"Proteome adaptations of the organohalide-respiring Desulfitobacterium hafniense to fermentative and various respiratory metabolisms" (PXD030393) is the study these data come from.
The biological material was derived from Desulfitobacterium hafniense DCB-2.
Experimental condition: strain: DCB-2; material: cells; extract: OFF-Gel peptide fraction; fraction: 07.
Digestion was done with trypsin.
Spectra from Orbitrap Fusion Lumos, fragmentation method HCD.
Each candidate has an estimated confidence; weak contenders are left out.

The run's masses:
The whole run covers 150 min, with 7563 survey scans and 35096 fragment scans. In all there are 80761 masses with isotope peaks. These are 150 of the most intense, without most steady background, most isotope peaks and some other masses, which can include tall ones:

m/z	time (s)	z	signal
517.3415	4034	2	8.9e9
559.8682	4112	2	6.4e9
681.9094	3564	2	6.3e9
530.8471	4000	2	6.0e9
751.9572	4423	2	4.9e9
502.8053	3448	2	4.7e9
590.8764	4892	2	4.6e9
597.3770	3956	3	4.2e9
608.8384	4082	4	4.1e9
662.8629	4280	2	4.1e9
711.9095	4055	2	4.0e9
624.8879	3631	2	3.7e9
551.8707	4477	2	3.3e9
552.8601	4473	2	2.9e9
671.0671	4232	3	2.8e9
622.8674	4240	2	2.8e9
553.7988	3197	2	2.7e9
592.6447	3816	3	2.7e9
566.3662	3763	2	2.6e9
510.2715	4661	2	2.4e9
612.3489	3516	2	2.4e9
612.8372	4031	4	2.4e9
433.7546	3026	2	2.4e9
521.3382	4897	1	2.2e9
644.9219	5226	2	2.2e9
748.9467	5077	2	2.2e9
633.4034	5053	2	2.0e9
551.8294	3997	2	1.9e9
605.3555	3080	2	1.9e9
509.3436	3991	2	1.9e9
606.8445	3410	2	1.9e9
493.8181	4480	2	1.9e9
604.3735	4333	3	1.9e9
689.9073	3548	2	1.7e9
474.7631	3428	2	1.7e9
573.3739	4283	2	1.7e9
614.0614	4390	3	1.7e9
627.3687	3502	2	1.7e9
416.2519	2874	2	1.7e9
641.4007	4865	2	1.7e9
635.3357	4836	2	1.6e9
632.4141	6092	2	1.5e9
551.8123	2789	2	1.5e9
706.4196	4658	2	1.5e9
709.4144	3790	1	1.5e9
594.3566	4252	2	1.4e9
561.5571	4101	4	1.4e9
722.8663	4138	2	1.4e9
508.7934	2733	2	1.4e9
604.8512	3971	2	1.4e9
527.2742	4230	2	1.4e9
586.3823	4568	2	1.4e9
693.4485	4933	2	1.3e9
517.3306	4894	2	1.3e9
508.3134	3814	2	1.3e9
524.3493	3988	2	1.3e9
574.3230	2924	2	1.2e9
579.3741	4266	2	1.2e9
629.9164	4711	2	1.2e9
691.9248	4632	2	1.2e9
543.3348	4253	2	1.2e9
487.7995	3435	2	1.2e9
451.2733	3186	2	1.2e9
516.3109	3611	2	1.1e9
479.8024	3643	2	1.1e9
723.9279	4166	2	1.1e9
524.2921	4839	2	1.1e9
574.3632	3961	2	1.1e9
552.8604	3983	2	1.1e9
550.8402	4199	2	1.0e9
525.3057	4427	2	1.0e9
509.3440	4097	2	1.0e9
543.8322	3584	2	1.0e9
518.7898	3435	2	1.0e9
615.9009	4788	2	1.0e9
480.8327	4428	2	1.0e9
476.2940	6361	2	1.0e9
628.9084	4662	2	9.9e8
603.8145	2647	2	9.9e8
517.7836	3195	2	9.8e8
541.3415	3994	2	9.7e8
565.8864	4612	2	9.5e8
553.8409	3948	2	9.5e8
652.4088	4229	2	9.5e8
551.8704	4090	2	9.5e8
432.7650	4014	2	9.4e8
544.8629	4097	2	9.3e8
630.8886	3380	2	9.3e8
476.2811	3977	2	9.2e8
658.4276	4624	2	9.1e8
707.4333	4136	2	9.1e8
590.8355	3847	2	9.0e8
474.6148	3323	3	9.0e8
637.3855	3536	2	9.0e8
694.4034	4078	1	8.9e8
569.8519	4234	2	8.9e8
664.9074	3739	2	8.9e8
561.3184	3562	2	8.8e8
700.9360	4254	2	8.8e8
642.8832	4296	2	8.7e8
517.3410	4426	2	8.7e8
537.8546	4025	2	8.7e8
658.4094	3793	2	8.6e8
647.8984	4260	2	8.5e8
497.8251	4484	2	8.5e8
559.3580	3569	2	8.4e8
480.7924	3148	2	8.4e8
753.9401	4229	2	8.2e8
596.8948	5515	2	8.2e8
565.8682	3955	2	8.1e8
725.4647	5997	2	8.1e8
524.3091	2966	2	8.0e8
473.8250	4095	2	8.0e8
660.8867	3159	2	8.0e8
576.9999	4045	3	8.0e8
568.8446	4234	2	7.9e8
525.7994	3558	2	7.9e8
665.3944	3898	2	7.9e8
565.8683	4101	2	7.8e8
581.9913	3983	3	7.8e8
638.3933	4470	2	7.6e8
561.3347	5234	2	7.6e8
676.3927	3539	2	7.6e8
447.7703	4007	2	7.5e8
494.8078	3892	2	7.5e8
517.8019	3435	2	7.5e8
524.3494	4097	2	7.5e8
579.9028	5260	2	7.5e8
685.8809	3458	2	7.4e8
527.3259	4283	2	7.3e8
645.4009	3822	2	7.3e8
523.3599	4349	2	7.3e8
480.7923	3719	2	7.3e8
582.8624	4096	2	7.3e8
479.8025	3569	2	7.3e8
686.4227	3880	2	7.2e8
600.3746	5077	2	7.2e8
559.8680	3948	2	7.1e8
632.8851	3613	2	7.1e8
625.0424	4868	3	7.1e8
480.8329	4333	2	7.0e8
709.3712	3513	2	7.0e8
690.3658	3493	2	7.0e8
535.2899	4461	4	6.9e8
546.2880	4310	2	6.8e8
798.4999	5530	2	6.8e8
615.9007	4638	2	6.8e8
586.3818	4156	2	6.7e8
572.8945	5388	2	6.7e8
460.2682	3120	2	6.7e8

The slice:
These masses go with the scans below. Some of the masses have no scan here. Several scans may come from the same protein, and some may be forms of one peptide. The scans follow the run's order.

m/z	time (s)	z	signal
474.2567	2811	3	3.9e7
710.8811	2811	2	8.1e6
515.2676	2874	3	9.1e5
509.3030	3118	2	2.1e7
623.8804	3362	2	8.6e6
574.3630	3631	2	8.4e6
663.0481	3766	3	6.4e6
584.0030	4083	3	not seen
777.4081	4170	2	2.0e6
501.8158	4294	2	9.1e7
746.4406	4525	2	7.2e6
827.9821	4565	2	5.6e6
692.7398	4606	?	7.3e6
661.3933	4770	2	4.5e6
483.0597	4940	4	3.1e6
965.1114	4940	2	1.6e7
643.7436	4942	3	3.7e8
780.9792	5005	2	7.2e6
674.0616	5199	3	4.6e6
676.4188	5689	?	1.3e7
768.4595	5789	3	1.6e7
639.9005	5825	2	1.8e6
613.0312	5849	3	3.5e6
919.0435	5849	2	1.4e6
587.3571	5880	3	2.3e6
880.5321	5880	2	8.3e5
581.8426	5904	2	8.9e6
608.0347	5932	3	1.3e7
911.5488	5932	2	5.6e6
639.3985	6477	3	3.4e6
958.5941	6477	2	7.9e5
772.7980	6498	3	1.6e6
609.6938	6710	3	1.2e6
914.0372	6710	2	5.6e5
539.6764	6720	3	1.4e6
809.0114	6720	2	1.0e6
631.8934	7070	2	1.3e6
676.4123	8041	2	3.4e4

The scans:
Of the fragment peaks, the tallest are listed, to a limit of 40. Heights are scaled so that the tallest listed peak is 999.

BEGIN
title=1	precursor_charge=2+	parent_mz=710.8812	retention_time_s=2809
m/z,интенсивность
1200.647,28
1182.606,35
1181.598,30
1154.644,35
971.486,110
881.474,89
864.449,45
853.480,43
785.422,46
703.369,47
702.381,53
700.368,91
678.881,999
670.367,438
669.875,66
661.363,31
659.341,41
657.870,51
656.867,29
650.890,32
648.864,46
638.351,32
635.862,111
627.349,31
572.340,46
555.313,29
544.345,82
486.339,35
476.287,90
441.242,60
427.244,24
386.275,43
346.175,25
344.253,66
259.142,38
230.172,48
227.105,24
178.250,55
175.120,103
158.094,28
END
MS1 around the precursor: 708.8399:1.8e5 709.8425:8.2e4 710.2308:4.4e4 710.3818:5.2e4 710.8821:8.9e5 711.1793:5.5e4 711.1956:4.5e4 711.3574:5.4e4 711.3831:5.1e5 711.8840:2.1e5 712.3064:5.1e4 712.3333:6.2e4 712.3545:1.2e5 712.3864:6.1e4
Peaks accounted for: 175.120 [y1+], 476.287 [y4+], 702.381 [y6+], 386.275 [b1+], 572.340 [b3+], 158.094 [y1-NH3+], 259.142 [y2-NH3+], 346.175 [y3-NH3+], 785.422 [y7-CH4SO+], 971.486 [y9-CH4SO+], 555.313 [b3-NH3+], 881.474 [b6-CH4SO+], 544.345 [a3+], 678.881 [precursor-CH4SO++], 230.172 [tag ion]
Call: [TMT6plex]-RGEM[Oxidation]PELSTR
Certainty: 99%
Also possible: none found

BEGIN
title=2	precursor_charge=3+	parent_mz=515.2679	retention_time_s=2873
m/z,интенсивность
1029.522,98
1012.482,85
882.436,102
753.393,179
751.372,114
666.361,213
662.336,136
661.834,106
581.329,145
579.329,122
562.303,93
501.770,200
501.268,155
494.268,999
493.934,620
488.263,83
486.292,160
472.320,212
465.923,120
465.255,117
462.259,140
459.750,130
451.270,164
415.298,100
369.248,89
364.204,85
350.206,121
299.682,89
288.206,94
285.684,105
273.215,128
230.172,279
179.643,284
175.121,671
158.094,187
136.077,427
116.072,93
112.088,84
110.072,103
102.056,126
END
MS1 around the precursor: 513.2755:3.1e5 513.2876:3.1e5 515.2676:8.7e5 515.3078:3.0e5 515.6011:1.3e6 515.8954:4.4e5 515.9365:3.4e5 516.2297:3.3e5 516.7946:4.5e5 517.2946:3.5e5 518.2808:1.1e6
Peaks accounted for: 175.121 [y1+], 288.206 [y2+], 451.270 [y3+], 579.329 [y4+], 666.361 [y5+], 753.393 [y6+], 882.436 [y7+], 158.094 [y1-NH3+], 562.303 [y4-NH3+], 1029.522 [b7-CH4SO+], 493.934 [precursor-CH4SO+++], 102.056 [E immonium], 112.088 [R-NH3 immonium], 136.077 [Y immonium], 230.172 [tag ion], 494.268 [precursor-CH4SO+++ M+1]
Call: [TMT6plex]-RM[Oxidation]EESSQYLR
Certainty: 99%
Also possible: none found

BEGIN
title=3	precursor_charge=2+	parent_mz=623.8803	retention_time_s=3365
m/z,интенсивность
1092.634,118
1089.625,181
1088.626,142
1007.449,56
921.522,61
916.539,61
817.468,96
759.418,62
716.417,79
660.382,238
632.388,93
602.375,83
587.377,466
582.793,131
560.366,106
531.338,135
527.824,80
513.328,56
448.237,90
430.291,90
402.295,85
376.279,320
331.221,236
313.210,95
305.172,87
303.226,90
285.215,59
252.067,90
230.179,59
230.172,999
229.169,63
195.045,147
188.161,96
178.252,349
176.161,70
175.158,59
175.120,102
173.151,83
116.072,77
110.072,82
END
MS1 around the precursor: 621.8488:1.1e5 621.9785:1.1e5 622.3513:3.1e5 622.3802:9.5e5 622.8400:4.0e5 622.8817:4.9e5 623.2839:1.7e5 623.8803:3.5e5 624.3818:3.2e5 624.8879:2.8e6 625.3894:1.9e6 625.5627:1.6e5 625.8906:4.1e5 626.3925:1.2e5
Peaks accounted for: 376.279 [y1+], 587.377 [y3+], 716.417 [y4+], 817.468 [y5+], 916.539 [y6+], 331.221 [b1+], 430.291 [b2+], 531.338 [b3+], 660.382 [b4+], 513.328 [b3-H2O+], 303.226 [a1+], 402.295 [a2+], 632.388 [a4+], 230.172 [tag ion]
Call: [TMT6plex]-TVTEPNK[TMT6plex]
Certainty: 98%
Also possible: none found

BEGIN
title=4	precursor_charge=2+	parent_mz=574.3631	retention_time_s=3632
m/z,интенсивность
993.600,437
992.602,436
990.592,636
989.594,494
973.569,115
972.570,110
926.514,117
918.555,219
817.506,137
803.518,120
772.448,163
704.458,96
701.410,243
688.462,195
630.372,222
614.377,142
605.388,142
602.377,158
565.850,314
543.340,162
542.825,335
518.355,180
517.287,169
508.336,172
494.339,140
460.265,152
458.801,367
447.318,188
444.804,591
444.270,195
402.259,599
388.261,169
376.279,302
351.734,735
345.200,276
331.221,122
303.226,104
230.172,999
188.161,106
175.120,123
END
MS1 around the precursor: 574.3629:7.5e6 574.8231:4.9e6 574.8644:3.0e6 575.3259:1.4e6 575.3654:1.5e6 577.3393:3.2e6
Peaks accounted for: 376.279 [y1+], 605.388 [y4+], 704.458 [y5+], 345.200 [b1+], 444.270 [b2+], 543.340 [b3+], 614.377 [b4+], 772.448 [b6+], 565.850 [precursor-NH3++], 230.172 [tag ion]
Call: [TMT6plex]-DVVAASK[TMT6plex]
Certainty: 80%
Also possible: [TMT6plex]-DVVASAK[TMT6plex] (confidence 15%)
These differ by one swap of neighbours.

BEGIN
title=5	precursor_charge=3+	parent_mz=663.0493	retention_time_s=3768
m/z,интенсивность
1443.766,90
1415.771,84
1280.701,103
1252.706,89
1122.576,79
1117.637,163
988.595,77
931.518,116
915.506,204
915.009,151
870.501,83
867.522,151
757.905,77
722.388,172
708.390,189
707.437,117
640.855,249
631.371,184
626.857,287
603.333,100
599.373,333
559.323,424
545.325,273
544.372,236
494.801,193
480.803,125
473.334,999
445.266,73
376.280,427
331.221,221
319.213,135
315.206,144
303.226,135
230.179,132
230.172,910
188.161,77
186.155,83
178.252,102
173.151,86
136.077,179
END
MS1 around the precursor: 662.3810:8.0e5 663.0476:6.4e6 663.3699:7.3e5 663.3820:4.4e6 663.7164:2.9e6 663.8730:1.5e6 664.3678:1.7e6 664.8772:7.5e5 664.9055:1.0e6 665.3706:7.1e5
Peaks accounted for: 376.280 [y1+], 473.334 [y2+], 544.372 [y3+], 707.437 [y4+], 870.501 [y5+], 331.221 [b1+], 445.266 [b2+], 988.595 [b5+], 494.801 [b5++], 1117.637 [b6+], 559.323 [b6++], 1280.701 [b7+], 640.855 [b7++], 1443.766 [b8+], 722.388 [b8++], 757.905 [b9++], 303.226 [a1+], 1252.706 [a7+], 1415.771 [a8+], 136.077 [Y immonium], 230.172 [tag ion]
Call: [TMT6plex]-TNK[TMT6plex]GEEYYAPK[TMT6plex]
Certainty: 99%
Also possible: none found

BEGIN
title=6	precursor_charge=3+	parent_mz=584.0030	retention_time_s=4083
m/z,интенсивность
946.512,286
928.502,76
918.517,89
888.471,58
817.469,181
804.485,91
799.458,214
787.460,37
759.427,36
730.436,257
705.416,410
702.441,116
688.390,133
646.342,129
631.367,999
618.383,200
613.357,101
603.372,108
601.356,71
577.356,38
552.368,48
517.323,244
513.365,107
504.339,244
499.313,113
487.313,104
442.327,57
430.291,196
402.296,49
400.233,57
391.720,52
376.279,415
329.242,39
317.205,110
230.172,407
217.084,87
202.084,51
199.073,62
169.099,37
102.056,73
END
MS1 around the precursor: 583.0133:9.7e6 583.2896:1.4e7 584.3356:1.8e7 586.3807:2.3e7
Peaks accounted for: 376.279 [y1+], 504.339 [y2+], 618.383 [y3+], 705.416 [y4+], 804.485 [y5+], 317.205 [b1+], 430.291 [b2+], 517.323 [b3+], 631.367 [b4+], 730.436 [b5+], 817.469 [b6+], 946.512 [b7+], 487.313 [y2-NH3+], 601.356 [y3-NH3+], 688.390 [y4-NH3+], 787.460 [y5-NH3+], 499.313 [b3-H2O+], 613.357 [b4-H2O+], 799.458 [b6-H2O+], 928.502 [b7-H2O+], 402.296 [a2+], 603.372 [a4+], 702.441 [a5+], 918.517 [a7+], 199.073 [internal SE-H2O], 202.084 [internal SN], 217.084 [internal SE], 102.056 [E immonium], 230.172 [tag ion]
Call: [TMT6plex]-SLSNVSEVSNQK[TMT6plex]
Certainty: 99%
Also possible: none found

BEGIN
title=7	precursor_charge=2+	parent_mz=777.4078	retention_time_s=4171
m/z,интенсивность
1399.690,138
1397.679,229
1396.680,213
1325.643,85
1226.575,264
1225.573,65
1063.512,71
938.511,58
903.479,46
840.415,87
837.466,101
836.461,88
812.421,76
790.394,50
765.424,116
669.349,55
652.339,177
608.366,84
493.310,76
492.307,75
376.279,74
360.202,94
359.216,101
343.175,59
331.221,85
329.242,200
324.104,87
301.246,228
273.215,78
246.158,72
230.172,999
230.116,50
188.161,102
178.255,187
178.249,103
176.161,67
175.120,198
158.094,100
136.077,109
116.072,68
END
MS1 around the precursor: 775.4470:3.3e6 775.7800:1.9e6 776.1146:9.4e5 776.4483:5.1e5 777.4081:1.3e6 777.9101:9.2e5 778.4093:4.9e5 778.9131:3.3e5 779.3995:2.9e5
Peaks accounted for: 175.120 [y1+], 246.158 [y2+], 360.202 [y3+], 1225.573 [y10+], 329.242 [b1+], 492.307 [b2+], 652.339 [b3+], 765.424 [b4+], 836.461 [b5+], 158.094 [y1-NH3+], 343.175 [y3-NH3+], 301.246 [a1+], 136.077 [Y immonium], 230.172 [tag ion]
Call: [TMT6plex]-VYC[Carbamidomethyl]LATQENAR
Certainty: 99%
Also possible: none found

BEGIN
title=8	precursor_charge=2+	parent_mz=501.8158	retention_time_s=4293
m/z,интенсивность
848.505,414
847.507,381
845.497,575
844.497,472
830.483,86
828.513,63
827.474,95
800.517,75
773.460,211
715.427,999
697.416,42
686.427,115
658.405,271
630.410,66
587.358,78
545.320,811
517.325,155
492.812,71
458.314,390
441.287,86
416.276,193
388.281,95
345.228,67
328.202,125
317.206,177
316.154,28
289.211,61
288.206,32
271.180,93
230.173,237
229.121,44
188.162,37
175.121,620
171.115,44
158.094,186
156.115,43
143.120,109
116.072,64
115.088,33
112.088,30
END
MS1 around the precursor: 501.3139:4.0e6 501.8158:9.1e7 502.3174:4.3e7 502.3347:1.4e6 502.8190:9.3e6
Peaks accounted for: 175.121 [y1+], 288.206 [y2+], 345.228 [y3+], 458.314 [y4+], 587.358 [y5+], 686.427 [y6+], 317.206 [b1+], 416.276 [b2+], 545.320 [b3+], 658.405 [b4+], 715.427 [b5+], 828.513 [b6+], 158.094 [y1-NH3+], 271.180 [y2-NH3+], 328.202 [y3-NH3+], 441.287 [y4-NH3+], 697.416 [b5-H2O+], 289.211 [a1+], 388.281 [a2+], 517.325 [a3+], 630.410 [a4+], 800.517 [a6+], 492.812 [precursor-H2O++], 143.120 [internal LG-CO], 171.115 [internal LG], 229.121 [internal VE], 112.088 [R-NH3 immonium], 230.173 [tag ion]
Call: [TMT6plex]-SVELGIR
Certainty: 99%
Also possible: none found

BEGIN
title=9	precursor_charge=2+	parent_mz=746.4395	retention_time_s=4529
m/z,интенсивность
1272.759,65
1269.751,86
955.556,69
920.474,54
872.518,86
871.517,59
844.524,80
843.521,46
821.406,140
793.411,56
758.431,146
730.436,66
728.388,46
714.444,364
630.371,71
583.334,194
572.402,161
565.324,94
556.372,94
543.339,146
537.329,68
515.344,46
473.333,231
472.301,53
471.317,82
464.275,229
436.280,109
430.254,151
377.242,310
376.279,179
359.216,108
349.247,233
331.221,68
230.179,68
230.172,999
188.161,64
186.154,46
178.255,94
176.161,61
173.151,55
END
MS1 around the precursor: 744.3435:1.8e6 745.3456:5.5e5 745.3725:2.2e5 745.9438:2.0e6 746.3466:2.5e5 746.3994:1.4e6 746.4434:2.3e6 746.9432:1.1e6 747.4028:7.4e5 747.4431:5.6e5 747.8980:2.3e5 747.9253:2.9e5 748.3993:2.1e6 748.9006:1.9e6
Peaks accounted for: 376.279 [y1+], 572.402 [y3+], 464.275 [b2+], 821.406 [b5+], 920.474 [b6+], 436.280 [a2+], 793.411 [a5+], 230.172 [tag ion]
Call: [TMT6plex]-SFNNEVPVK[TMT6plex]
Certainty: 95%
Also possible: none found

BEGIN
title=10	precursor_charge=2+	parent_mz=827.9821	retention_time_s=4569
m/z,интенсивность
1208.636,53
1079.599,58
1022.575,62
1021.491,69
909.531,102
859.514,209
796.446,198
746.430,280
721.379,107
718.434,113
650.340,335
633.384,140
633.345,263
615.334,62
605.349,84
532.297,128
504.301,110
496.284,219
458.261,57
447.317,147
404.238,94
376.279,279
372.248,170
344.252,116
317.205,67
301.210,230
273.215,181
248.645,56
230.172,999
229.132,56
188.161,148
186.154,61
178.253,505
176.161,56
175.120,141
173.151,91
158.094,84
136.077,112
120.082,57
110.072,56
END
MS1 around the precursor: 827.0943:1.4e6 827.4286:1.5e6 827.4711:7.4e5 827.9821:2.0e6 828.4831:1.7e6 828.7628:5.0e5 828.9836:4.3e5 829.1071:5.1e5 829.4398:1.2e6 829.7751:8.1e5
Peaks accounted for: 376.279 [y1+], 447.317 [y2+], 633.384 [y4+], 796.446 [y5+], 909.531 [y6+], 317.205 [b1+], 404.238 [b2+], 532.297 [b3+], 633.345 [b4+], 746.430 [b5+], 859.514 [b6+], 1022.575 [b7+], 1079.599 [b8+], 1208.636 [b9+], 615.334 [b4-H2O+], 504.301 [a3+], 605.349 [a4+], 718.434 [a5+], 136.077 [Y immonium], 230.172 [tag ion]
Call: [TMT6plex]-SSQTLLYGEAK[TMT6plex]
Certainty: 99%
Also possible: none found

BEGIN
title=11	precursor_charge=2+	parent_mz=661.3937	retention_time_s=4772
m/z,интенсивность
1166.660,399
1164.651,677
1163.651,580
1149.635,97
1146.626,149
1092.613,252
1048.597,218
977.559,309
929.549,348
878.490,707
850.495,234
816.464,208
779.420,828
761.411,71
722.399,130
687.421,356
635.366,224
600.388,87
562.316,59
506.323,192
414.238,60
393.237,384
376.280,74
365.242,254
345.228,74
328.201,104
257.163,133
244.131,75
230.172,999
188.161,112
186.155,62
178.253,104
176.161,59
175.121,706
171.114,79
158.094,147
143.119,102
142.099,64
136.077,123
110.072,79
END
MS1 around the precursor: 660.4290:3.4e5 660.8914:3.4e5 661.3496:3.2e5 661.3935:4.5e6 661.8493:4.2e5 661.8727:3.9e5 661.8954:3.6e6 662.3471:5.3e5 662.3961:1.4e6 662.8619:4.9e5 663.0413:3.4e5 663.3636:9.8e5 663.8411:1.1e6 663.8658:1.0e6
Peaks accounted for: 175.121 [y1+], 345.228 [y3+], 600.388 [y6+], 687.421 [y7+], 816.464 [y8+], 929.549 [y9+], 393.237 [b1+], 506.323 [b2+], 635.366 [b3+], 722.399 [b4+], 779.420 [b5+], 878.490 [b6+], 977.559 [b7+], 1048.597 [b8+], 158.094 [y1-NH3+], 257.163 [y2-NH3+], 328.201 [y3-NH3+], 761.411 [b5-H2O+], 365.242 [a1+], 850.495 [a6+], 143.119 [internal VA-CO], 171.114 [internal VA], 244.131 [internal SGV], 136.077 [Y immonium], 230.172 [tag ion]
Call: [TMT6plex]-YLESGVVAVR
Certainty: 99%
Also possible: none found

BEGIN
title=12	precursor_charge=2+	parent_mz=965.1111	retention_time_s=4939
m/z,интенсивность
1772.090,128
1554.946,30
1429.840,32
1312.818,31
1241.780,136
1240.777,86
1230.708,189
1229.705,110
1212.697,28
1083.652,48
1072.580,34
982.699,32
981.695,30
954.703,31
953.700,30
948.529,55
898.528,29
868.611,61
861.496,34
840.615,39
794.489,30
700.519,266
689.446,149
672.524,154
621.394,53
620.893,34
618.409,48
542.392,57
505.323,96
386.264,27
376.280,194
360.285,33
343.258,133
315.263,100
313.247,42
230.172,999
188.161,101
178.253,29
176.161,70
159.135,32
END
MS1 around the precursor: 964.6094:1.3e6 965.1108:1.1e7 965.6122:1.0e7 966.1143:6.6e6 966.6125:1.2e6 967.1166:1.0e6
Peaks accounted for: 376.280 [y1+], 505.323 [y2+], 618.409 [y3+], 689.446 [y4+], 861.496 [y6+], 948.529 [y7+], 1229.705 [y10+], 343.258 [b1+], 700.519 [b2+], 868.611 [b4+], 981.695 [b5+], 1240.777 [b8+], 620.893 [b8++], 315.263 [a1+], 672.524 [a2+], 840.615 [a4+], 953.700 [a5+], 230.172 [tag ion], 954.703 [a5+ M+1], 982.699 [b5+ M+1]
Call: [TMT6plex]-LK[TMT6plex]PALSGDALEK[TMT6plex]
Certainty: 99%
Also possible: none found

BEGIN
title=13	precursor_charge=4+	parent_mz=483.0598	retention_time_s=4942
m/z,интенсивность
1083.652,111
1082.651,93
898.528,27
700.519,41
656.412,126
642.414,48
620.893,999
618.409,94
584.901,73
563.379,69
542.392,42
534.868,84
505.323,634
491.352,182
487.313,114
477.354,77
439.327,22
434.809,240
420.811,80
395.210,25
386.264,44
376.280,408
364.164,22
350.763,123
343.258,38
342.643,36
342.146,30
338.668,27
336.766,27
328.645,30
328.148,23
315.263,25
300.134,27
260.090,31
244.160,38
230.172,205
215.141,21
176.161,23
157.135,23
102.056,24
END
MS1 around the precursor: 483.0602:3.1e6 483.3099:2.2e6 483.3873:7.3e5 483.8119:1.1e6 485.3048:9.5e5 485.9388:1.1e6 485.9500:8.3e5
Same neutral mass as scan 12, at another charge and at about the same time. Shared peaks include that scan's b1+, b2+, b8++, y1+, y2+ and y3+.
Peaks accounted for: 376.280 [y1+], 505.323 [y2+], 618.409 [y3+], 343.258 [b1+], 700.519 [b2+], 350.763 [b2++], 434.809 [b4++], 491.352 [b5++], 534.868 [b6++], 563.379 [b7++], 620.893 [b8++], 656.412 [b9++], 487.313 [y2-H2O+], 244.160 [y2-H2O++], 315.263 [a1+], 260.090 [internal SGD], 102.056 [E immonium], 230.172 [tag ion]
Call: [TMT6plex]-LK[TMT6plex]PALSGDALEK[TMT6plex]
Certainty: 99%
Also possible: none found

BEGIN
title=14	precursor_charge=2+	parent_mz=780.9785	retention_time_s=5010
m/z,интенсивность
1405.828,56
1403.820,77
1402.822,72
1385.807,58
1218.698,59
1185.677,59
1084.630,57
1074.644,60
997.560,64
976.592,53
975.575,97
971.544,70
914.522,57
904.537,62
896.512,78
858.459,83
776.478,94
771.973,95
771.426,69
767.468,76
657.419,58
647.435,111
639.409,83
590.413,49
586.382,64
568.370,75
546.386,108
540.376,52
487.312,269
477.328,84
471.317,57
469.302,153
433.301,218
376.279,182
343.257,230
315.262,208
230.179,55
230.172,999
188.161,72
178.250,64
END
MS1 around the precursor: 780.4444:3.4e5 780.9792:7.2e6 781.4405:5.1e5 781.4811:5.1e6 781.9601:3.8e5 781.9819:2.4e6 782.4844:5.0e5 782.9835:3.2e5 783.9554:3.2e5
Peaks accounted for: none
Call: none found

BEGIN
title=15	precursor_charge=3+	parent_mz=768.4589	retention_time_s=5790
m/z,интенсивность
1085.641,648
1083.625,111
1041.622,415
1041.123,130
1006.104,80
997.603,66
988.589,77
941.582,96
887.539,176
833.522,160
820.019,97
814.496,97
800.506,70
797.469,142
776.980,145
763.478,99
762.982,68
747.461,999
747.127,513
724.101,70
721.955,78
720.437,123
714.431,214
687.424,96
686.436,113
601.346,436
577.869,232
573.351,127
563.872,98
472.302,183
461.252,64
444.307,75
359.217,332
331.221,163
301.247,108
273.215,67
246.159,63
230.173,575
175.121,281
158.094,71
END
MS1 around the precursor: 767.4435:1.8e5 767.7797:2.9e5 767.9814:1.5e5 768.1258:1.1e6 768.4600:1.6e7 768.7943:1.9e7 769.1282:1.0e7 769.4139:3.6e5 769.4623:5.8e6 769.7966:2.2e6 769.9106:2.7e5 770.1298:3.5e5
Peaks accounted for: 175.121 [y1+], 246.159 [y2+], 461.252 [y4+], 687.424 [y6+], 800.506 [y7+], 887.539 [y8+], 988.589 [y9+], 1085.641 [y10+], 721.955 [y11++], 359.217 [b1+], 472.302 [b2+], 601.346 [b3+], 714.431 [b4+], 158.094 [y1-NH3+], 797.469 [b5-CH4SO+], 331.221 [a1+], 444.307 [a2+], 573.351 [a3+], 686.436 [a4+], 747.127 [precursor-CH4SO+++], 230.173 [tag ion], 747.461 [precursor-CH4SO+++ M+1]
Call: [TMT6plex]-ELELM[Oxidation]K[TMT6plex]PTSILINTAR
Certainty: 99%
Also possible: none found

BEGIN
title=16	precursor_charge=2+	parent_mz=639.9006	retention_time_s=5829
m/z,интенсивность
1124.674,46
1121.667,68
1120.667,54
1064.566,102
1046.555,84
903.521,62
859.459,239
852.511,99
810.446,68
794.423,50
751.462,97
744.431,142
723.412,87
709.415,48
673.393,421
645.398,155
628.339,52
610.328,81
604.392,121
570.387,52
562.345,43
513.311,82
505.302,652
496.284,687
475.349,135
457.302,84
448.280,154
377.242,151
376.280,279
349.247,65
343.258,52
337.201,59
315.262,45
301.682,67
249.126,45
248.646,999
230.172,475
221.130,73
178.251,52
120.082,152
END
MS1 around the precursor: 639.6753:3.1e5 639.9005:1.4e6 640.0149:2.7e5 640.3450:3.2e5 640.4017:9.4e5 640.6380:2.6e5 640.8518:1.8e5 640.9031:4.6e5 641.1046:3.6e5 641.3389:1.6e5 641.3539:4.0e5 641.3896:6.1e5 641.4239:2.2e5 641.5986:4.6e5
Peaks accounted for: 376.280 [y1+], 562.345 [y3+], 709.415 [y4+], 343.258 [b1+], 457.302 [b2+], 570.387 [b3+], 903.521 [b6+], 315.262 [a1+], 120.082 [F immonium], 230.172 [tag ion]
Call: [TMT6plex]-LNLFADK[TMT6plex]
Certainty: 90%
Also possible: none found

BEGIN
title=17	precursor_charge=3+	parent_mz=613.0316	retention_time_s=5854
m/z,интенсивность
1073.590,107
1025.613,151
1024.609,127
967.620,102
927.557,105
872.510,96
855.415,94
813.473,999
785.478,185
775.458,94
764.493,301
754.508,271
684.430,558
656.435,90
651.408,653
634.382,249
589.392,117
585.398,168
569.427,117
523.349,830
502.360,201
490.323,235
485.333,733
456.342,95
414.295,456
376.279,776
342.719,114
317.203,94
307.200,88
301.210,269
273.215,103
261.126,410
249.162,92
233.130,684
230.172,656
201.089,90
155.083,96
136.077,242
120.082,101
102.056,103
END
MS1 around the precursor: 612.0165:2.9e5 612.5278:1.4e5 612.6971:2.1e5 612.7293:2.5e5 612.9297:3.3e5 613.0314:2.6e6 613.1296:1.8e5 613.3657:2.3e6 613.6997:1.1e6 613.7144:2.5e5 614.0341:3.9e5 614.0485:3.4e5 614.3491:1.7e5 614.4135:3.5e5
Peaks accounted for: 376.279 [y1+], 523.349 [y2+], 651.408 [y3+], 764.493 [y4+], 927.557 [y5+], 1024.609 [y6+], 301.210 [b1+], 414.295 [b2+], 485.333 [b3+], 684.430 [b5+], 813.473 [b6+], 1073.590 [b8+], 634.382 [y3-NH3+], 273.215 [a1+], 656.435 [a5+], 785.478 [a6+], 201.089 [internal AE], 233.130 [internal PY-CO], 261.126 [internal PY], 102.056 [E immonium], 120.082 [F immonium], 136.077 [Y immonium], 230.172 [tag ion], 1025.613 [y6+ M+1]
Call: [TMT6plex]-ALAQAEPYIQFK[TMT6plex]
Certainty: 99%
Also possible: none found

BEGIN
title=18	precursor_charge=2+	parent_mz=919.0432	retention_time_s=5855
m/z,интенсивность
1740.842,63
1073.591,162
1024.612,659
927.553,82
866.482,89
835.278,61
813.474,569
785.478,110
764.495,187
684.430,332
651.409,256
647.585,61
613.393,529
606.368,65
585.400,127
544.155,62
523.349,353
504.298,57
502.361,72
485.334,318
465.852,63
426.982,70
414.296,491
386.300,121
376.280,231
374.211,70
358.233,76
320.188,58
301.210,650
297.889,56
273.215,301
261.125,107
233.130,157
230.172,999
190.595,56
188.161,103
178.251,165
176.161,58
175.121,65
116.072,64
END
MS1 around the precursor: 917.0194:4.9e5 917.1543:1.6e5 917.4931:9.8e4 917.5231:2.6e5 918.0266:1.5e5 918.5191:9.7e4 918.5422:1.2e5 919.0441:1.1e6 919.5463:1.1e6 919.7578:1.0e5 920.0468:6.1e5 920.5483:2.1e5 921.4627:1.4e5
The same neutral mass as scan 17, in a different charge state and at about the same time. The peaks in common include that scan's b6+, b8+, y1+, y2+, y3+, y4+, y5+ and y6+.
Peaks accounted for: 376.280 [y1+], 523.349 [y2+], 651.409 [y3+], 764.495 [y4+], 927.553 [y5+], 1024.612 [y6+], 301.210 [b1+], 414.296 [b2+], 485.334 [b3+], 613.393 [b4+], 684.430 [b5+], 813.474 [b6+], 1073.591 [b8+], 504.298 [y6-NH3++], 273.215 [a1+], 386.300 [a2+], 585.400 [a4+], 785.478 [a6+], 233.130 [internal PY-CO], 261.125 [internal PY], 374.211 [internal PYI], 230.172 [tag ion]
Call: [TMT6plex]-ALAQAEPYIQFK[TMT6plex]
Certainty: 99%
Also possible: none found

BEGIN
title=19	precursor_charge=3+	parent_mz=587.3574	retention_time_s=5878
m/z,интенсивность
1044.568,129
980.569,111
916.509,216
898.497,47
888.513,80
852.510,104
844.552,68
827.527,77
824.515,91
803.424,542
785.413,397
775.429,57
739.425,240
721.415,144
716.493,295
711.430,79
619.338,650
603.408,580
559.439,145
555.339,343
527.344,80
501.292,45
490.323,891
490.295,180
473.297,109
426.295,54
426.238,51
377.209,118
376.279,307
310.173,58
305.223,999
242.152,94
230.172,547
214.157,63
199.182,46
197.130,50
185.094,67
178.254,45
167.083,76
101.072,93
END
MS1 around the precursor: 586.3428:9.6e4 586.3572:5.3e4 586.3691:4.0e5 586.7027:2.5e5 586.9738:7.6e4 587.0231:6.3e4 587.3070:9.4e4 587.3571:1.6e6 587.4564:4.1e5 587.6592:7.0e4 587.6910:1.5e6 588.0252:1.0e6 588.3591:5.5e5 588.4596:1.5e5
Peaks accounted for: 376.279 [y1+], 490.323 [y2+], 603.408 [y3+], 716.493 [y4+], 844.552 [y5+], 377.209 [b1+], 490.295 [b2+], 619.338 [b3+], 803.424 [b5+], 916.509 [b6+], 1044.568 [b7+], 473.297 [y2-NH3+], 827.527 [y5-NH3+], 426.295 [b2-CH4SO+], 555.339 [b3-CH4SO+], 739.425 [b5-CH4SO+], 785.413 [b5-H2O+], 852.510 [b6-CH4SO+], 898.497 [b6-H2O+], 980.569 [b7-CH4SO+], 775.429 [a5+], 888.513 [a6+], 167.083 [internal PS-H2O], 185.094 [internal PS], 214.157 [internal IQ-CO], 242.152 [internal IQ], 426.238 [internal PSIQ], 101.072 [Q immonium], 230.172 [tag ion]
Call: [TMT6plex]-M[Oxidation]LEPSIQLLNK[TMT6plex]
Certainty: 99%
Also possible: none found

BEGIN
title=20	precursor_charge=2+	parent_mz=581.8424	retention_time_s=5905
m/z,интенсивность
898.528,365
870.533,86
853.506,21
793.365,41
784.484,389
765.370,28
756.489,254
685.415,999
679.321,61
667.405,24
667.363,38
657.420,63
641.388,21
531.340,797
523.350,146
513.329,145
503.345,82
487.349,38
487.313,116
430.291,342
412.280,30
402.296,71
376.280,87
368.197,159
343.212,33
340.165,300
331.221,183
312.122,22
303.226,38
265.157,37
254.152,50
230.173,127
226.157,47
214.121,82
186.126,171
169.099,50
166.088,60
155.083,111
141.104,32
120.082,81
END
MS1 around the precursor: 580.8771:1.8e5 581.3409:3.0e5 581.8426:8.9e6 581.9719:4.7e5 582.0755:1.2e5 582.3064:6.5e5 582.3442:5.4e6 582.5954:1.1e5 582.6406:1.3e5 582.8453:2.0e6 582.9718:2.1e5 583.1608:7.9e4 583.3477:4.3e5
Peaks accounted for: 166.088 [y1+], 265.157 [y2+], 331.221 [b1+], 430.291 [b2+], 531.340 [b3+], 685.415 [b5+], 784.484 [b6+], 898.528 [b7+], 412.280 [b2-H2O+], 513.329 [b3-H2O+], 667.405 [b5-H2O+], 303.226 [a1+], 402.296 [a2+], 503.345 [a3+], 657.420 [a5+], 756.489 [a6+], 870.533 [a7+], 155.083 [internal PG], 186.126 [internal VN-CO], 214.121 [internal VN], 254.152 [internal PGV], 368.197 [internal PGVN], 120.082 [F immonium], 230.173 [tag ion]
Call: [TMT6plex]-TVTPGVNVF
Certainty: 99%
Also possible: none found

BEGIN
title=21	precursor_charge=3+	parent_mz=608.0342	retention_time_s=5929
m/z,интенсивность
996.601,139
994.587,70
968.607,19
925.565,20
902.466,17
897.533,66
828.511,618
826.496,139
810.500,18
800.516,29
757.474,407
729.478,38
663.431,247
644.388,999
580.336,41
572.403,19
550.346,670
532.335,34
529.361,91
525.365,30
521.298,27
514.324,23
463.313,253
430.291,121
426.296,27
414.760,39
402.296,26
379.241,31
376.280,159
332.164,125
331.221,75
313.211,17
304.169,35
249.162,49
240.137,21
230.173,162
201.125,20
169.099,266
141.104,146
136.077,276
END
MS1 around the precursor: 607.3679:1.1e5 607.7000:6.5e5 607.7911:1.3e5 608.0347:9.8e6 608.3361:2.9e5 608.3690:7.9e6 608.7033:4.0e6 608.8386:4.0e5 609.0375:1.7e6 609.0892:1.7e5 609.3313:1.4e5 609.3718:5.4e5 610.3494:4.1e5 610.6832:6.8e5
Peaks accounted for: 376.280 [y1+], 463.313 [y2+], 550.346 [y3+], 663.431 [y4+], 826.496 [y5+], 897.533 [y6+], 994.587 [y7+], 331.221 [b1+], 430.291 [b2+], 529.361 [b3+], 644.388 [b4+], 757.474 [b5+], 828.511 [b6+], 925.565 [b7+], 996.601 [b8+], 532.335 [y3-H2O+], 810.500 [b6-H2O+], 402.296 [a2+], 729.478 [a5+], 800.516 [a6+], 968.607 [a8+], 141.104 [internal AP-CO], 169.099 [internal AP], 201.125 [internal LS], 240.137 [internal APA], 332.164 [internal PAY], 136.077 [Y immonium], 230.173 [tag ion]
Call: [TMT6plex]-TVVDIAPAYLSSK[TMT6plex]
Certainty: 99%
Also possible: none found

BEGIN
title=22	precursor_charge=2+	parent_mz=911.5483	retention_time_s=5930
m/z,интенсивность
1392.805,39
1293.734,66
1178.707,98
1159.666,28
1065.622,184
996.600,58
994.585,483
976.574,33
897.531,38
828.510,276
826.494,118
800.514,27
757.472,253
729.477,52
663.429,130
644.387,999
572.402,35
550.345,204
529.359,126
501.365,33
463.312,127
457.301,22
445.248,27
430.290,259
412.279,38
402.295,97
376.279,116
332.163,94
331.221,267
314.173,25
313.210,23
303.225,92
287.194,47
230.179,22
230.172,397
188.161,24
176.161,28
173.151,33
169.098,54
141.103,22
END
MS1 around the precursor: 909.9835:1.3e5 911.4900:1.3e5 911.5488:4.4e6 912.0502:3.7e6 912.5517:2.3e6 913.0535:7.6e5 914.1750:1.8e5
Same neutral mass as scan 21, in a different charge state and at about the same time. Recurring here: that scan's b8+, y1+, y2+, y3+, y4+, y5+, y6+ and y7+.
Peaks accounted for: 376.279 [y1+], 463.312 [y2+], 550.345 [y3+], 663.429 [y4+], 826.494 [y5+], 897.531 [y6+], 994.585 [y7+], 1065.622 [y8+], 1178.707 [y9+], 1293.734 [y10+], 1392.805 [y11+], 331.221 [b1+], 430.290 [b2+], 529.359 [b3+], 644.387 [b4+], 757.472 [b5+], 828.510 [b6+], 996.600 [b8+], 1159.666 [b9+], 976.574 [y7-H2O+], 412.279 [b2-H2O+], 303.225 [a1+], 402.295 [a2+], 501.365 [a3+], 729.477 [a5+], 800.514 [a6+], 141.103 [internal AP-CO], 169.098 [internal AP], 314.173 [internal VVD], 332.163 [internal PAY], 445.248 [internal PAYL], 230.172 [tag ion]
Call: [TMT6plex]-TVVDIAPAYLSSK[TMT6plex]
Certainty: 99%
Also possible: none found

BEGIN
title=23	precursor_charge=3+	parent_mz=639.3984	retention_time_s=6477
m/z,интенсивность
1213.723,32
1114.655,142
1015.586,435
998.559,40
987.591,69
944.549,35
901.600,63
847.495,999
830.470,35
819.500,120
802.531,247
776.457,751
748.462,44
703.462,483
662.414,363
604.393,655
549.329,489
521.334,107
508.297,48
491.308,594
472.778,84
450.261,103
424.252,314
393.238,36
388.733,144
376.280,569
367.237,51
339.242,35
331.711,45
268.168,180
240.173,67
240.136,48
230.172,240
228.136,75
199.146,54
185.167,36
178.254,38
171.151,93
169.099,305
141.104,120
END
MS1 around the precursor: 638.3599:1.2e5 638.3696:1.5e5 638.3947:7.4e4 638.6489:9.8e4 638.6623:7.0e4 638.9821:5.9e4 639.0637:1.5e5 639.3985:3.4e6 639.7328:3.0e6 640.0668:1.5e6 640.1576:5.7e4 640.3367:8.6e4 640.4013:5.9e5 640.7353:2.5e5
Peaks accounted for: 376.280 [y1+], 491.308 [y2+], 604.393 [y3+], 703.462 [y4+], 802.531 [y5+], 901.600 [y6+], 393.238 [b1+], 450.261 [b2+], 549.329 [b3+], 662.414 [b4+], 776.457 [b5+], 847.495 [b6+], 944.549 [b7+], 1015.586 [b8+], 1114.655 [b9+], 1213.723 [b10+], 830.470 [b6-NH3+], 998.559 [b8-NH3+], 521.334 [a3+], 748.462 [a5+], 819.500 [a6+], 987.591 [a8+], 141.104 [internal AP-CO], 169.099 [internal AP], 171.151 [internal VV-CO], 199.146 [internal VV], 228.136 [internal IN], 240.136 [internal APA], 268.168 [internal PAV], 367.237 [internal PAVV], 230.172 [tag ion]
Call: [TMT6plex]-YGVINAPAVVVLDK[TMT6plex]
Certainty: 99%
Also possible: none found

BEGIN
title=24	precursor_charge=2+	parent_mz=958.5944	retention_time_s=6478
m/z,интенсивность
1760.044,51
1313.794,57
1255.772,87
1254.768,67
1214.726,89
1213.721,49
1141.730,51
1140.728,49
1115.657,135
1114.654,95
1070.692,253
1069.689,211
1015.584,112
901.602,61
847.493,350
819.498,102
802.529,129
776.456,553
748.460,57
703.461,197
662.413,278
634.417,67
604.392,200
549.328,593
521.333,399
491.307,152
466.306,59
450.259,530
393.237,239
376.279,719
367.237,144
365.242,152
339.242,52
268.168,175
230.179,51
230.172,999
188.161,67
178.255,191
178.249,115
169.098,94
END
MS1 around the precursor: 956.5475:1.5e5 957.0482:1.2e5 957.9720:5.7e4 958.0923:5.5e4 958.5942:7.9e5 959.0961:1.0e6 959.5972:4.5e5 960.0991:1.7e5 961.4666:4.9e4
The same neutral mass as scan 23, at another charge and at about the same time. The peaks in common include scan 23's b9+, b10+, y1+, y2+, y3+, y4+, y5+ and y6+.
Peaks accounted for: 376.279 [y1+], 491.307 [y2+], 604.392 [y3+], 703.461 [y4+], 802.529 [y5+], 901.602 [y6+], 1069.689 [y8+], 1140.728 [y9+], 1254.768 [y10+], 393.237 [b1+], 450.259 [b2+], 549.328 [b3+], 662.413 [b4+], 776.456 [b5+], 847.493 [b6+], 1015.584 [b8+], 1114.654 [b9+], 1213.721 [b10+], 365.242 [a1+], 521.333 [a3+], 634.417 [a4+], 748.460 [a5+], 819.498 [a6+], 169.098 [internal AP], 268.168 [internal PAV], 367.237 [internal PAVV], 466.306 [internal PAVVV], 230.172 [tag ion], 1070.692 [y8+ M+1], 1141.730 [y9+ M+1], 1255.772 [y10+ M+1]
Call: [TMT6plex]-YGVINAPAVVVLDK[TMT6plex]
Certainty: 99%
Also possible: none found

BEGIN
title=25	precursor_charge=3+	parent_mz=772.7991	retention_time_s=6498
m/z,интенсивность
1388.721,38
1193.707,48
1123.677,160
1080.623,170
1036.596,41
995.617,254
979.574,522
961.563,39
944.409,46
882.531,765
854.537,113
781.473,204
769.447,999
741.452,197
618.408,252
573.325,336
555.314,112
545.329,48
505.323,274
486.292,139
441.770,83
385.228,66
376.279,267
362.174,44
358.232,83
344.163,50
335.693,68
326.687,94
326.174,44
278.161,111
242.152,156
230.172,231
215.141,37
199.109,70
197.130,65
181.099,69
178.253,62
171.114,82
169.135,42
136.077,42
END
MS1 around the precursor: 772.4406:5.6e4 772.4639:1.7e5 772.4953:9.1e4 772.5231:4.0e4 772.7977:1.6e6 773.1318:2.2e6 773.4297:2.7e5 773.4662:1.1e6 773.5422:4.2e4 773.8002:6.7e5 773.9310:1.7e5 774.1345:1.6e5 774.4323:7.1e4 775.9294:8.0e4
Peaks accounted for: 376.279 [y1+], 505.323 [y2+], 618.408 [y3+], 781.473 [y4+], 979.574 [y6+], 1080.623 [y7+], 1193.707 [y8+], 358.232 [b1+], 486.292 [b2+], 573.325 [b3+], 769.447 [b5+], 882.531 [b6+], 995.617 [b7+], 1123.677 [b8+], 961.563 [y6-H2O+], 555.314 [b3-H2O+], 545.329 [a3+], 741.452 [a5+], 854.537 [a6+], 169.135 [internal PV-CO], 171.114 [internal TP-CO], 181.099 [internal TP-H2O], 197.130 [internal PV], 199.109 [internal TP], 215.141 [internal IT], 242.152 [internal LQ], 344.163 [internal PTY-H2O], 362.174 [internal PTY], 136.077 [Y immonium], 230.172 [tag ion]
Call: [TMT6plex]-QQSPVILQITPTYLEK[TMT6plex]
Certainty: 99%
Also possible: none found

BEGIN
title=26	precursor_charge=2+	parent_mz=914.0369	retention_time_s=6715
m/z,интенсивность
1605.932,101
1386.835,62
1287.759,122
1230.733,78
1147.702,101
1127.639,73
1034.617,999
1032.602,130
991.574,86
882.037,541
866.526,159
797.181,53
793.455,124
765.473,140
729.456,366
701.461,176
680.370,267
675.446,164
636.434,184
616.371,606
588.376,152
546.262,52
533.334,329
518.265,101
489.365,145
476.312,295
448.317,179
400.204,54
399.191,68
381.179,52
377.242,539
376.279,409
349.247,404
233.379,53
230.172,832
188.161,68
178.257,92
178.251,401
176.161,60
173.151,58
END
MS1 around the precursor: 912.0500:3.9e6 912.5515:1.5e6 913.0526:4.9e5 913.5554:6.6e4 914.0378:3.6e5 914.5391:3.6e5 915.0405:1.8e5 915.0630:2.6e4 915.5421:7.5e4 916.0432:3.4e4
Peaks accounted for: 376.279 [y1+], 489.365 [y2+], 636.434 [y3+], 765.473 [y4+], 866.526 [y5+], 1034.617 [y7+], 1147.702 [y8+], 377.242 [b1+], 476.312 [b2+], 533.334 [b3+], 680.370 [b4+], 793.455 [b5+], 1230.733 [y9-CH4SO+], 1287.759 [y10-CH4SO+], 1386.835 [y11-CH4SO+], 616.371 [b4-CH4SO+], 729.456 [b5-CH4SO+], 1127.639 [b9-CH4SO+], 349.247 [a1+], 448.317 [a2+], 882.037 [precursor-CH4SO++], 399.191 [internal PATE], 546.262 [internal PATEF], 230.172 [tag ion]
Call: [TMT6plex]-FVGM[Oxidation]IPATEFLK[TMT6plex]
Certainty: 99%
Also possible: none found

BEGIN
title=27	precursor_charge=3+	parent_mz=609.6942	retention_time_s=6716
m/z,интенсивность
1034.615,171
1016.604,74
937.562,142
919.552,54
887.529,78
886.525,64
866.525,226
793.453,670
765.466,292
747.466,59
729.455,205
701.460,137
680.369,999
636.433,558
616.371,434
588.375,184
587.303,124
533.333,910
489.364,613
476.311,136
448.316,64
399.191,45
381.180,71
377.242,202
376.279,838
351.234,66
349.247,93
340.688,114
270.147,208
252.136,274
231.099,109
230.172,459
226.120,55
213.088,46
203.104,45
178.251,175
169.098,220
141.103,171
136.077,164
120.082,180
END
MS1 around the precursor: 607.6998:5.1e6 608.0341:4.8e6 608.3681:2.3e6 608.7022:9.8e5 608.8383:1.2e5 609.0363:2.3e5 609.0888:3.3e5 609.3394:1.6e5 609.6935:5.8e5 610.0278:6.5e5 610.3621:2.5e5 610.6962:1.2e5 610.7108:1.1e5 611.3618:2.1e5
The same neutral mass as scan 26, in a different charge state and at about the same time. Shared peaks include scan 26's b3+, b4+, b5+, y1+, y2+, y3+, y5+ and y7+.
Peaks accounted for: 376.279 [y1+], 489.364 [y2+], 636.433 [y3+], 866.525 [y5+], 937.562 [y6+], 1034.615 [y7+], 377.242 [b1+], 476.311 [b2+], 533.333 [b3+], 680.369 [b4+], 793.453 [b5+], 747.466 [y4-H2O+], 919.552 [y6-H2O+], 1016.604 [y7-H2O+], 616.371 [b4-CH4SO+], 729.455 [b5-CH4SO+], 349.247 [a1+], 448.316 [a2+], 141.103 [internal PA-CO], 169.098 [internal PA], 203.104 [internal TE-CO], 213.088 [internal TE-H2O], 231.099 [internal TE], 252.136 [internal PAT-H2O], 270.147 [internal PAT], 399.191 [internal PATE], 120.082 [F immonium], 230.172 [tag ion]
Call: [TMT6plex]-FVGM[Oxidation]IPATEFLK[TMT6plex]
Certainty: 99%
Also possible: none found

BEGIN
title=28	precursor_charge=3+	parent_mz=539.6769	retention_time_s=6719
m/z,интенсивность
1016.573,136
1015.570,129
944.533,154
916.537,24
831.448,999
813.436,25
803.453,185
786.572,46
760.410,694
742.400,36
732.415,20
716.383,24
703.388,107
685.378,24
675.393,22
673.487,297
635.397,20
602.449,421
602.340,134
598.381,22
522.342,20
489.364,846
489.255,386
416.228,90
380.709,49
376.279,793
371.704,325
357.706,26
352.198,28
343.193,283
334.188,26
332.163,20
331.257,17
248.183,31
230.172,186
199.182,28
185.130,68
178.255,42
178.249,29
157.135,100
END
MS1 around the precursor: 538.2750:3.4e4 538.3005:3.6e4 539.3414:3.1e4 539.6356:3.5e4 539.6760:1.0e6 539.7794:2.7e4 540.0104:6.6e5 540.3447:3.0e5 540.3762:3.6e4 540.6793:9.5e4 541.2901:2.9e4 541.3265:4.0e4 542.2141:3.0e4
Peaks accounted for: 376.279 [y1+], 489.364 [y2+], 602.449 [y3+], 673.487 [y4+], 786.572 [y5+], 489.255 [b3+], 602.340 [b4+], 703.388 [b5+], 760.410 [b6+], 831.448 [b7+], 944.533 [b8+], 1015.570 [b9+], 685.378 [b5-H2O+], 742.400 [b6-H2O+], 813.436 [b7-H2O+], 675.393 [a5+], 732.415 [a6+], 803.453 [a7+], 916.537 [a8+], 157.135 [internal AL-CO], 185.130 [internal AL], 230.172 [tag ion], 1016.573 [b9+ M+1]
Call: [TMT6plex]-SGDLTGALALLK[TMT6plex]
Certainty: 99%
Also possible: none found

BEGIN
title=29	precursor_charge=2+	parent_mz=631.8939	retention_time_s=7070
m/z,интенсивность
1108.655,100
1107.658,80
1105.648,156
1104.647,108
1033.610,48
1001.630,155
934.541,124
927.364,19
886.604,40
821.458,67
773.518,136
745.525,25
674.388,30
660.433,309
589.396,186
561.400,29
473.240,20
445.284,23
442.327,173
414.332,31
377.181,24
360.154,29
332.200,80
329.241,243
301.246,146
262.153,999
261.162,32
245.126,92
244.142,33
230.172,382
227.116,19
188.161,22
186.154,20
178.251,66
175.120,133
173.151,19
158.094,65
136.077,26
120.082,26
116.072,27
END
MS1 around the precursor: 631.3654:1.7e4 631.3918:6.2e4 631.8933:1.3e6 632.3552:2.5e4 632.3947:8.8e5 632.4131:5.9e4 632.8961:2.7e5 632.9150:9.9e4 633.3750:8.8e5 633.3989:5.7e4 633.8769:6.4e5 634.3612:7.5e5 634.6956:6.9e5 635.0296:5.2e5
Peaks accounted for: 175.120 [y1+], 262.153 [y2+], 377.181 [y3+], 674.388 [y6+], 821.458 [y7+], 934.541 [y8+], 329.241 [b1+], 442.327 [b2+], 589.396 [b3+], 660.433 [b4+], 773.518 [b5+], 886.604 [b6+], 1001.630 [b7+], 158.094 [y1-NH3+], 244.142 [y2-H2O+], 245.126 [y2-NH3+], 360.154 [y3-NH3+], 473.240 [y4-NH3+], 301.246 [a1+], 414.332 [a2+], 561.400 [a3+], 745.525 [a5+], 261.162 [internal IF], 332.200 [internal IFA], 445.284 [internal IFAI], 120.082 [F immonium], 230.172 [tag ion]
Call: [TMT6plex]-VIFAILDSR
Certainty: 99%
Also possible: none found

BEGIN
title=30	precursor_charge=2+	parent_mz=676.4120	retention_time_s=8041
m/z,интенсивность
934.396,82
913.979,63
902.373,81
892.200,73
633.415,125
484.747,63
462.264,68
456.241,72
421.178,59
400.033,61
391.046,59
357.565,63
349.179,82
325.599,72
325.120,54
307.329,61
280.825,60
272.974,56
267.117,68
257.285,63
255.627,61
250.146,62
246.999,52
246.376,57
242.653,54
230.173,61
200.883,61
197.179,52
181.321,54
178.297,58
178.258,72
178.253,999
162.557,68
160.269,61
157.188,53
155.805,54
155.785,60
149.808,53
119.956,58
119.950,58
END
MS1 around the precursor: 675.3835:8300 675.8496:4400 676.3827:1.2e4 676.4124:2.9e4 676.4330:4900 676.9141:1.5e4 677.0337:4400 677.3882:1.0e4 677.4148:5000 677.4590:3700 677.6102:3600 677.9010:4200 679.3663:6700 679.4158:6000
Peaks accounted for: none
Call: no peptide assigned

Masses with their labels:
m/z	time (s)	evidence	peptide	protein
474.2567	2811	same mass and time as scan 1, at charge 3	[TMT6plex]-RGEM[Oxidation]PELSTR	Meso-diaminopimelate D-dehydrogenase (B8FZH2)
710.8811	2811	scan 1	[TMT6plex]-RGEM[Oxidation]PELSTR	Meso-diaminopimelate D-dehydrogenase (B8FZH2)
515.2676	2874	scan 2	[TMT6plex]-RM[Oxidation]EESSQYLR	Glyoxylate/hydroxypyruvate reductase B (B8FXC5)
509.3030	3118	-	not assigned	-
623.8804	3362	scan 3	[TMT6plex]-TVTEPNK[TMT6plex]	Putative zinc-finger domain-containing protein (B8G1D3)
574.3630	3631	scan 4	[TMT6plex]-DVVAASK[TMT6plex] (uncertain)	Molybdenum ABC transporter, periplasmic molybdate-binding protein (B8FSP8), if the peptide is right
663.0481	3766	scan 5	[TMT6plex]-TNK[TMT6plex]GEEYYAPK[TMT6plex]	FAD-dependent protein C-terminal domain-containing protein (B8G0Z9)
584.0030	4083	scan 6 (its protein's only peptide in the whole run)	[TMT6plex]-SLSNVSEVSNQK[TMT6plex]	GCN5-related N-acetyltransferase (B8G1H7) (rests on one peptide)
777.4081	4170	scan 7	[TMT6plex]-VYC[Carbamidomethyl]LATQENAR	Amidohydrolase (B8FYP1)
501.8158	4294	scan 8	[TMT6plex]-SVELGIR	Meso-diaminopimelate D-dehydrogenase (B8FZH2)
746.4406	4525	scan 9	[TMT6plex]-SFNNEVPVK[TMT6plex]	Putative zinc-finger domain-containing protein (B8G1D3)
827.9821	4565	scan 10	[TMT6plex]-SSQTLLYGEAK[TMT6plex]	Putative zinc-finger domain-containing protein (B8G1D3)
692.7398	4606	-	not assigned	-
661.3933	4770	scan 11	[TMT6plex]-YLESGVVAVR	Amidohydrolase (B8FYP1)
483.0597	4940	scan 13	[TMT6plex]-LK[TMT6plex]PALSGDALEK[TMT6plex]	Cobalamin B12-binding domain protein (B8FVZ8)
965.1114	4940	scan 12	[TMT6plex]-LK[TMT6plex]PALSGDALEK[TMT6plex]	Cobalamin B12-binding domain protein (B8FVZ8)
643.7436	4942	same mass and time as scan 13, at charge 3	[TMT6plex]-LK[TMT6plex]PALSGDALEK[TMT6plex]	Cobalamin B12-binding domain protein (B8FVZ8)
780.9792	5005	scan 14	not assigned	-
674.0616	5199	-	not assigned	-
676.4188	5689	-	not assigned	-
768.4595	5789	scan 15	[TMT6plex]-ELELM[Oxidation]K[TMT6plex]PTSILINTAR	Glyoxylate/hydroxypyruvate reductase B (B8FXC5)
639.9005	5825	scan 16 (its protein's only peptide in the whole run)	[TMT6plex]-LNLFADK[TMT6plex]	Uncharacterized protein (B8G1A9) (rests on one peptide)
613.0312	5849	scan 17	[TMT6plex]-ALAQAEPYIQFK[TMT6plex]	dnaG
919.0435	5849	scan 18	[TMT6plex]-ALAQAEPYIQFK[TMT6plex]	dnaG
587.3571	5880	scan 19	[TMT6plex]-M[Oxidation]LEPSIQLLNK[TMT6plex]	Ketose-bisphosphate aldolase (B8FVE2)
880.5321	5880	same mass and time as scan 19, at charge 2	[TMT6plex]-M[Oxidation]LEPSIQLLNK[TMT6plex]	Ketose-bisphosphate aldolase (B8FVE2)
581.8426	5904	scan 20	[TMT6plex]-TVTPGVNVF	Meso-diaminopimelate D-dehydrogenase (B8FZH2)
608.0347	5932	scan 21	[TMT6plex]-TVVDIAPAYLSSK[TMT6plex]	Meso-diaminopimelate D-dehydrogenase (B8FZH2)
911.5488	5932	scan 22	[TMT6plex]-TVVDIAPAYLSSK[TMT6plex]	Meso-diaminopimelate D-dehydrogenase (B8FZH2)
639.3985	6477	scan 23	[TMT6plex]-YGVINAPAVVVLDK[TMT6plex]	FAD-dependent pyridine nucleotide-disulphide oxidoreductase (B8FX37)
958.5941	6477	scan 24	[TMT6plex]-YGVINAPAVVVLDK[TMT6plex]	FAD-dependent pyridine nucleotide-disulphide oxidoreductase (B8FX37)
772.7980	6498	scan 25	[TMT6plex]-QQSPVILQITPTYLEK[TMT6plex]	Ketose-bisphosphate aldolase (B8FVE2)
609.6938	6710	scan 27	[TMT6plex]-FVGM[Oxidation]IPATEFLK[TMT6plex]	FAD-dependent pyridine nucleotide-disulphide oxidoreductase (B8FX37)
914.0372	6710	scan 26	[TMT6plex]-FVGM[Oxidation]IPATEFLK[TMT6plex]	FAD-dependent pyridine nucleotide-disulphide oxidoreductase (B8FX37)
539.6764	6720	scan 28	[TMT6plex]-SGDLTGALALLK[TMT6plex]	dnaG
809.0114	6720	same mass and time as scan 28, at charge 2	[TMT6plex]-SGDLTGALALLK[TMT6plex]	dnaG
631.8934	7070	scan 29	[TMT6plex]-VIFAILDSR	dnaG
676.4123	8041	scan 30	not assigned	-

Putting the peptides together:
- Scans 1, 8, 20, 21 and 22: 4 peptides of Meso-diaminopimelate D-dehydrogenase (Dhaf_0187, B8FZH2). These scans cover residues 17-23, 44-52, 186-195 and 307-319 of its 329 residues.
- Scans 2 and 15: 2 peptides of Glyoxylate/hydroxypyruvate reductase B (Dhaf_2820, B8FXC5). These scans cover residues 125-134 and 229-244 of its 334 residues.
- Scans 3, 9 and 10: 3 peptides of Putative zinc-finger domain-containing protein (Dhaf_3163, B8G1D3). These scans cover residues 109-117, 174-180 and 303-313 of its 525 residues.
- Scans 7 and 11: 2 peptides of Amidohydrolase (Dhaf_2941, B8FYP1). These scans cover residues 116-125 and 356-366 of its 390 residues.
- Scans 17, 18, 28 and 29: 3 peptides of DNA primase (dnaG, B8FTY2). These scans cover residues 210-218, 364-375 and 592-603 of its 614 residues.
- Scans 19 and 25: 2 peptides of Ketose-bisphosphate aldolase (Dhaf_2625, B8FVE2). These scans cover residues 1-11 and 40-55 of its 281 residues.
- Scans 23, 24, 26 and 27: 2 peptides of FAD-dependent pyridine nucleotide-disulphide oxidoreductase (Dhaf_0860, B8FX37). These scans cover residues 238-249 and 370-383 of its 403 residues.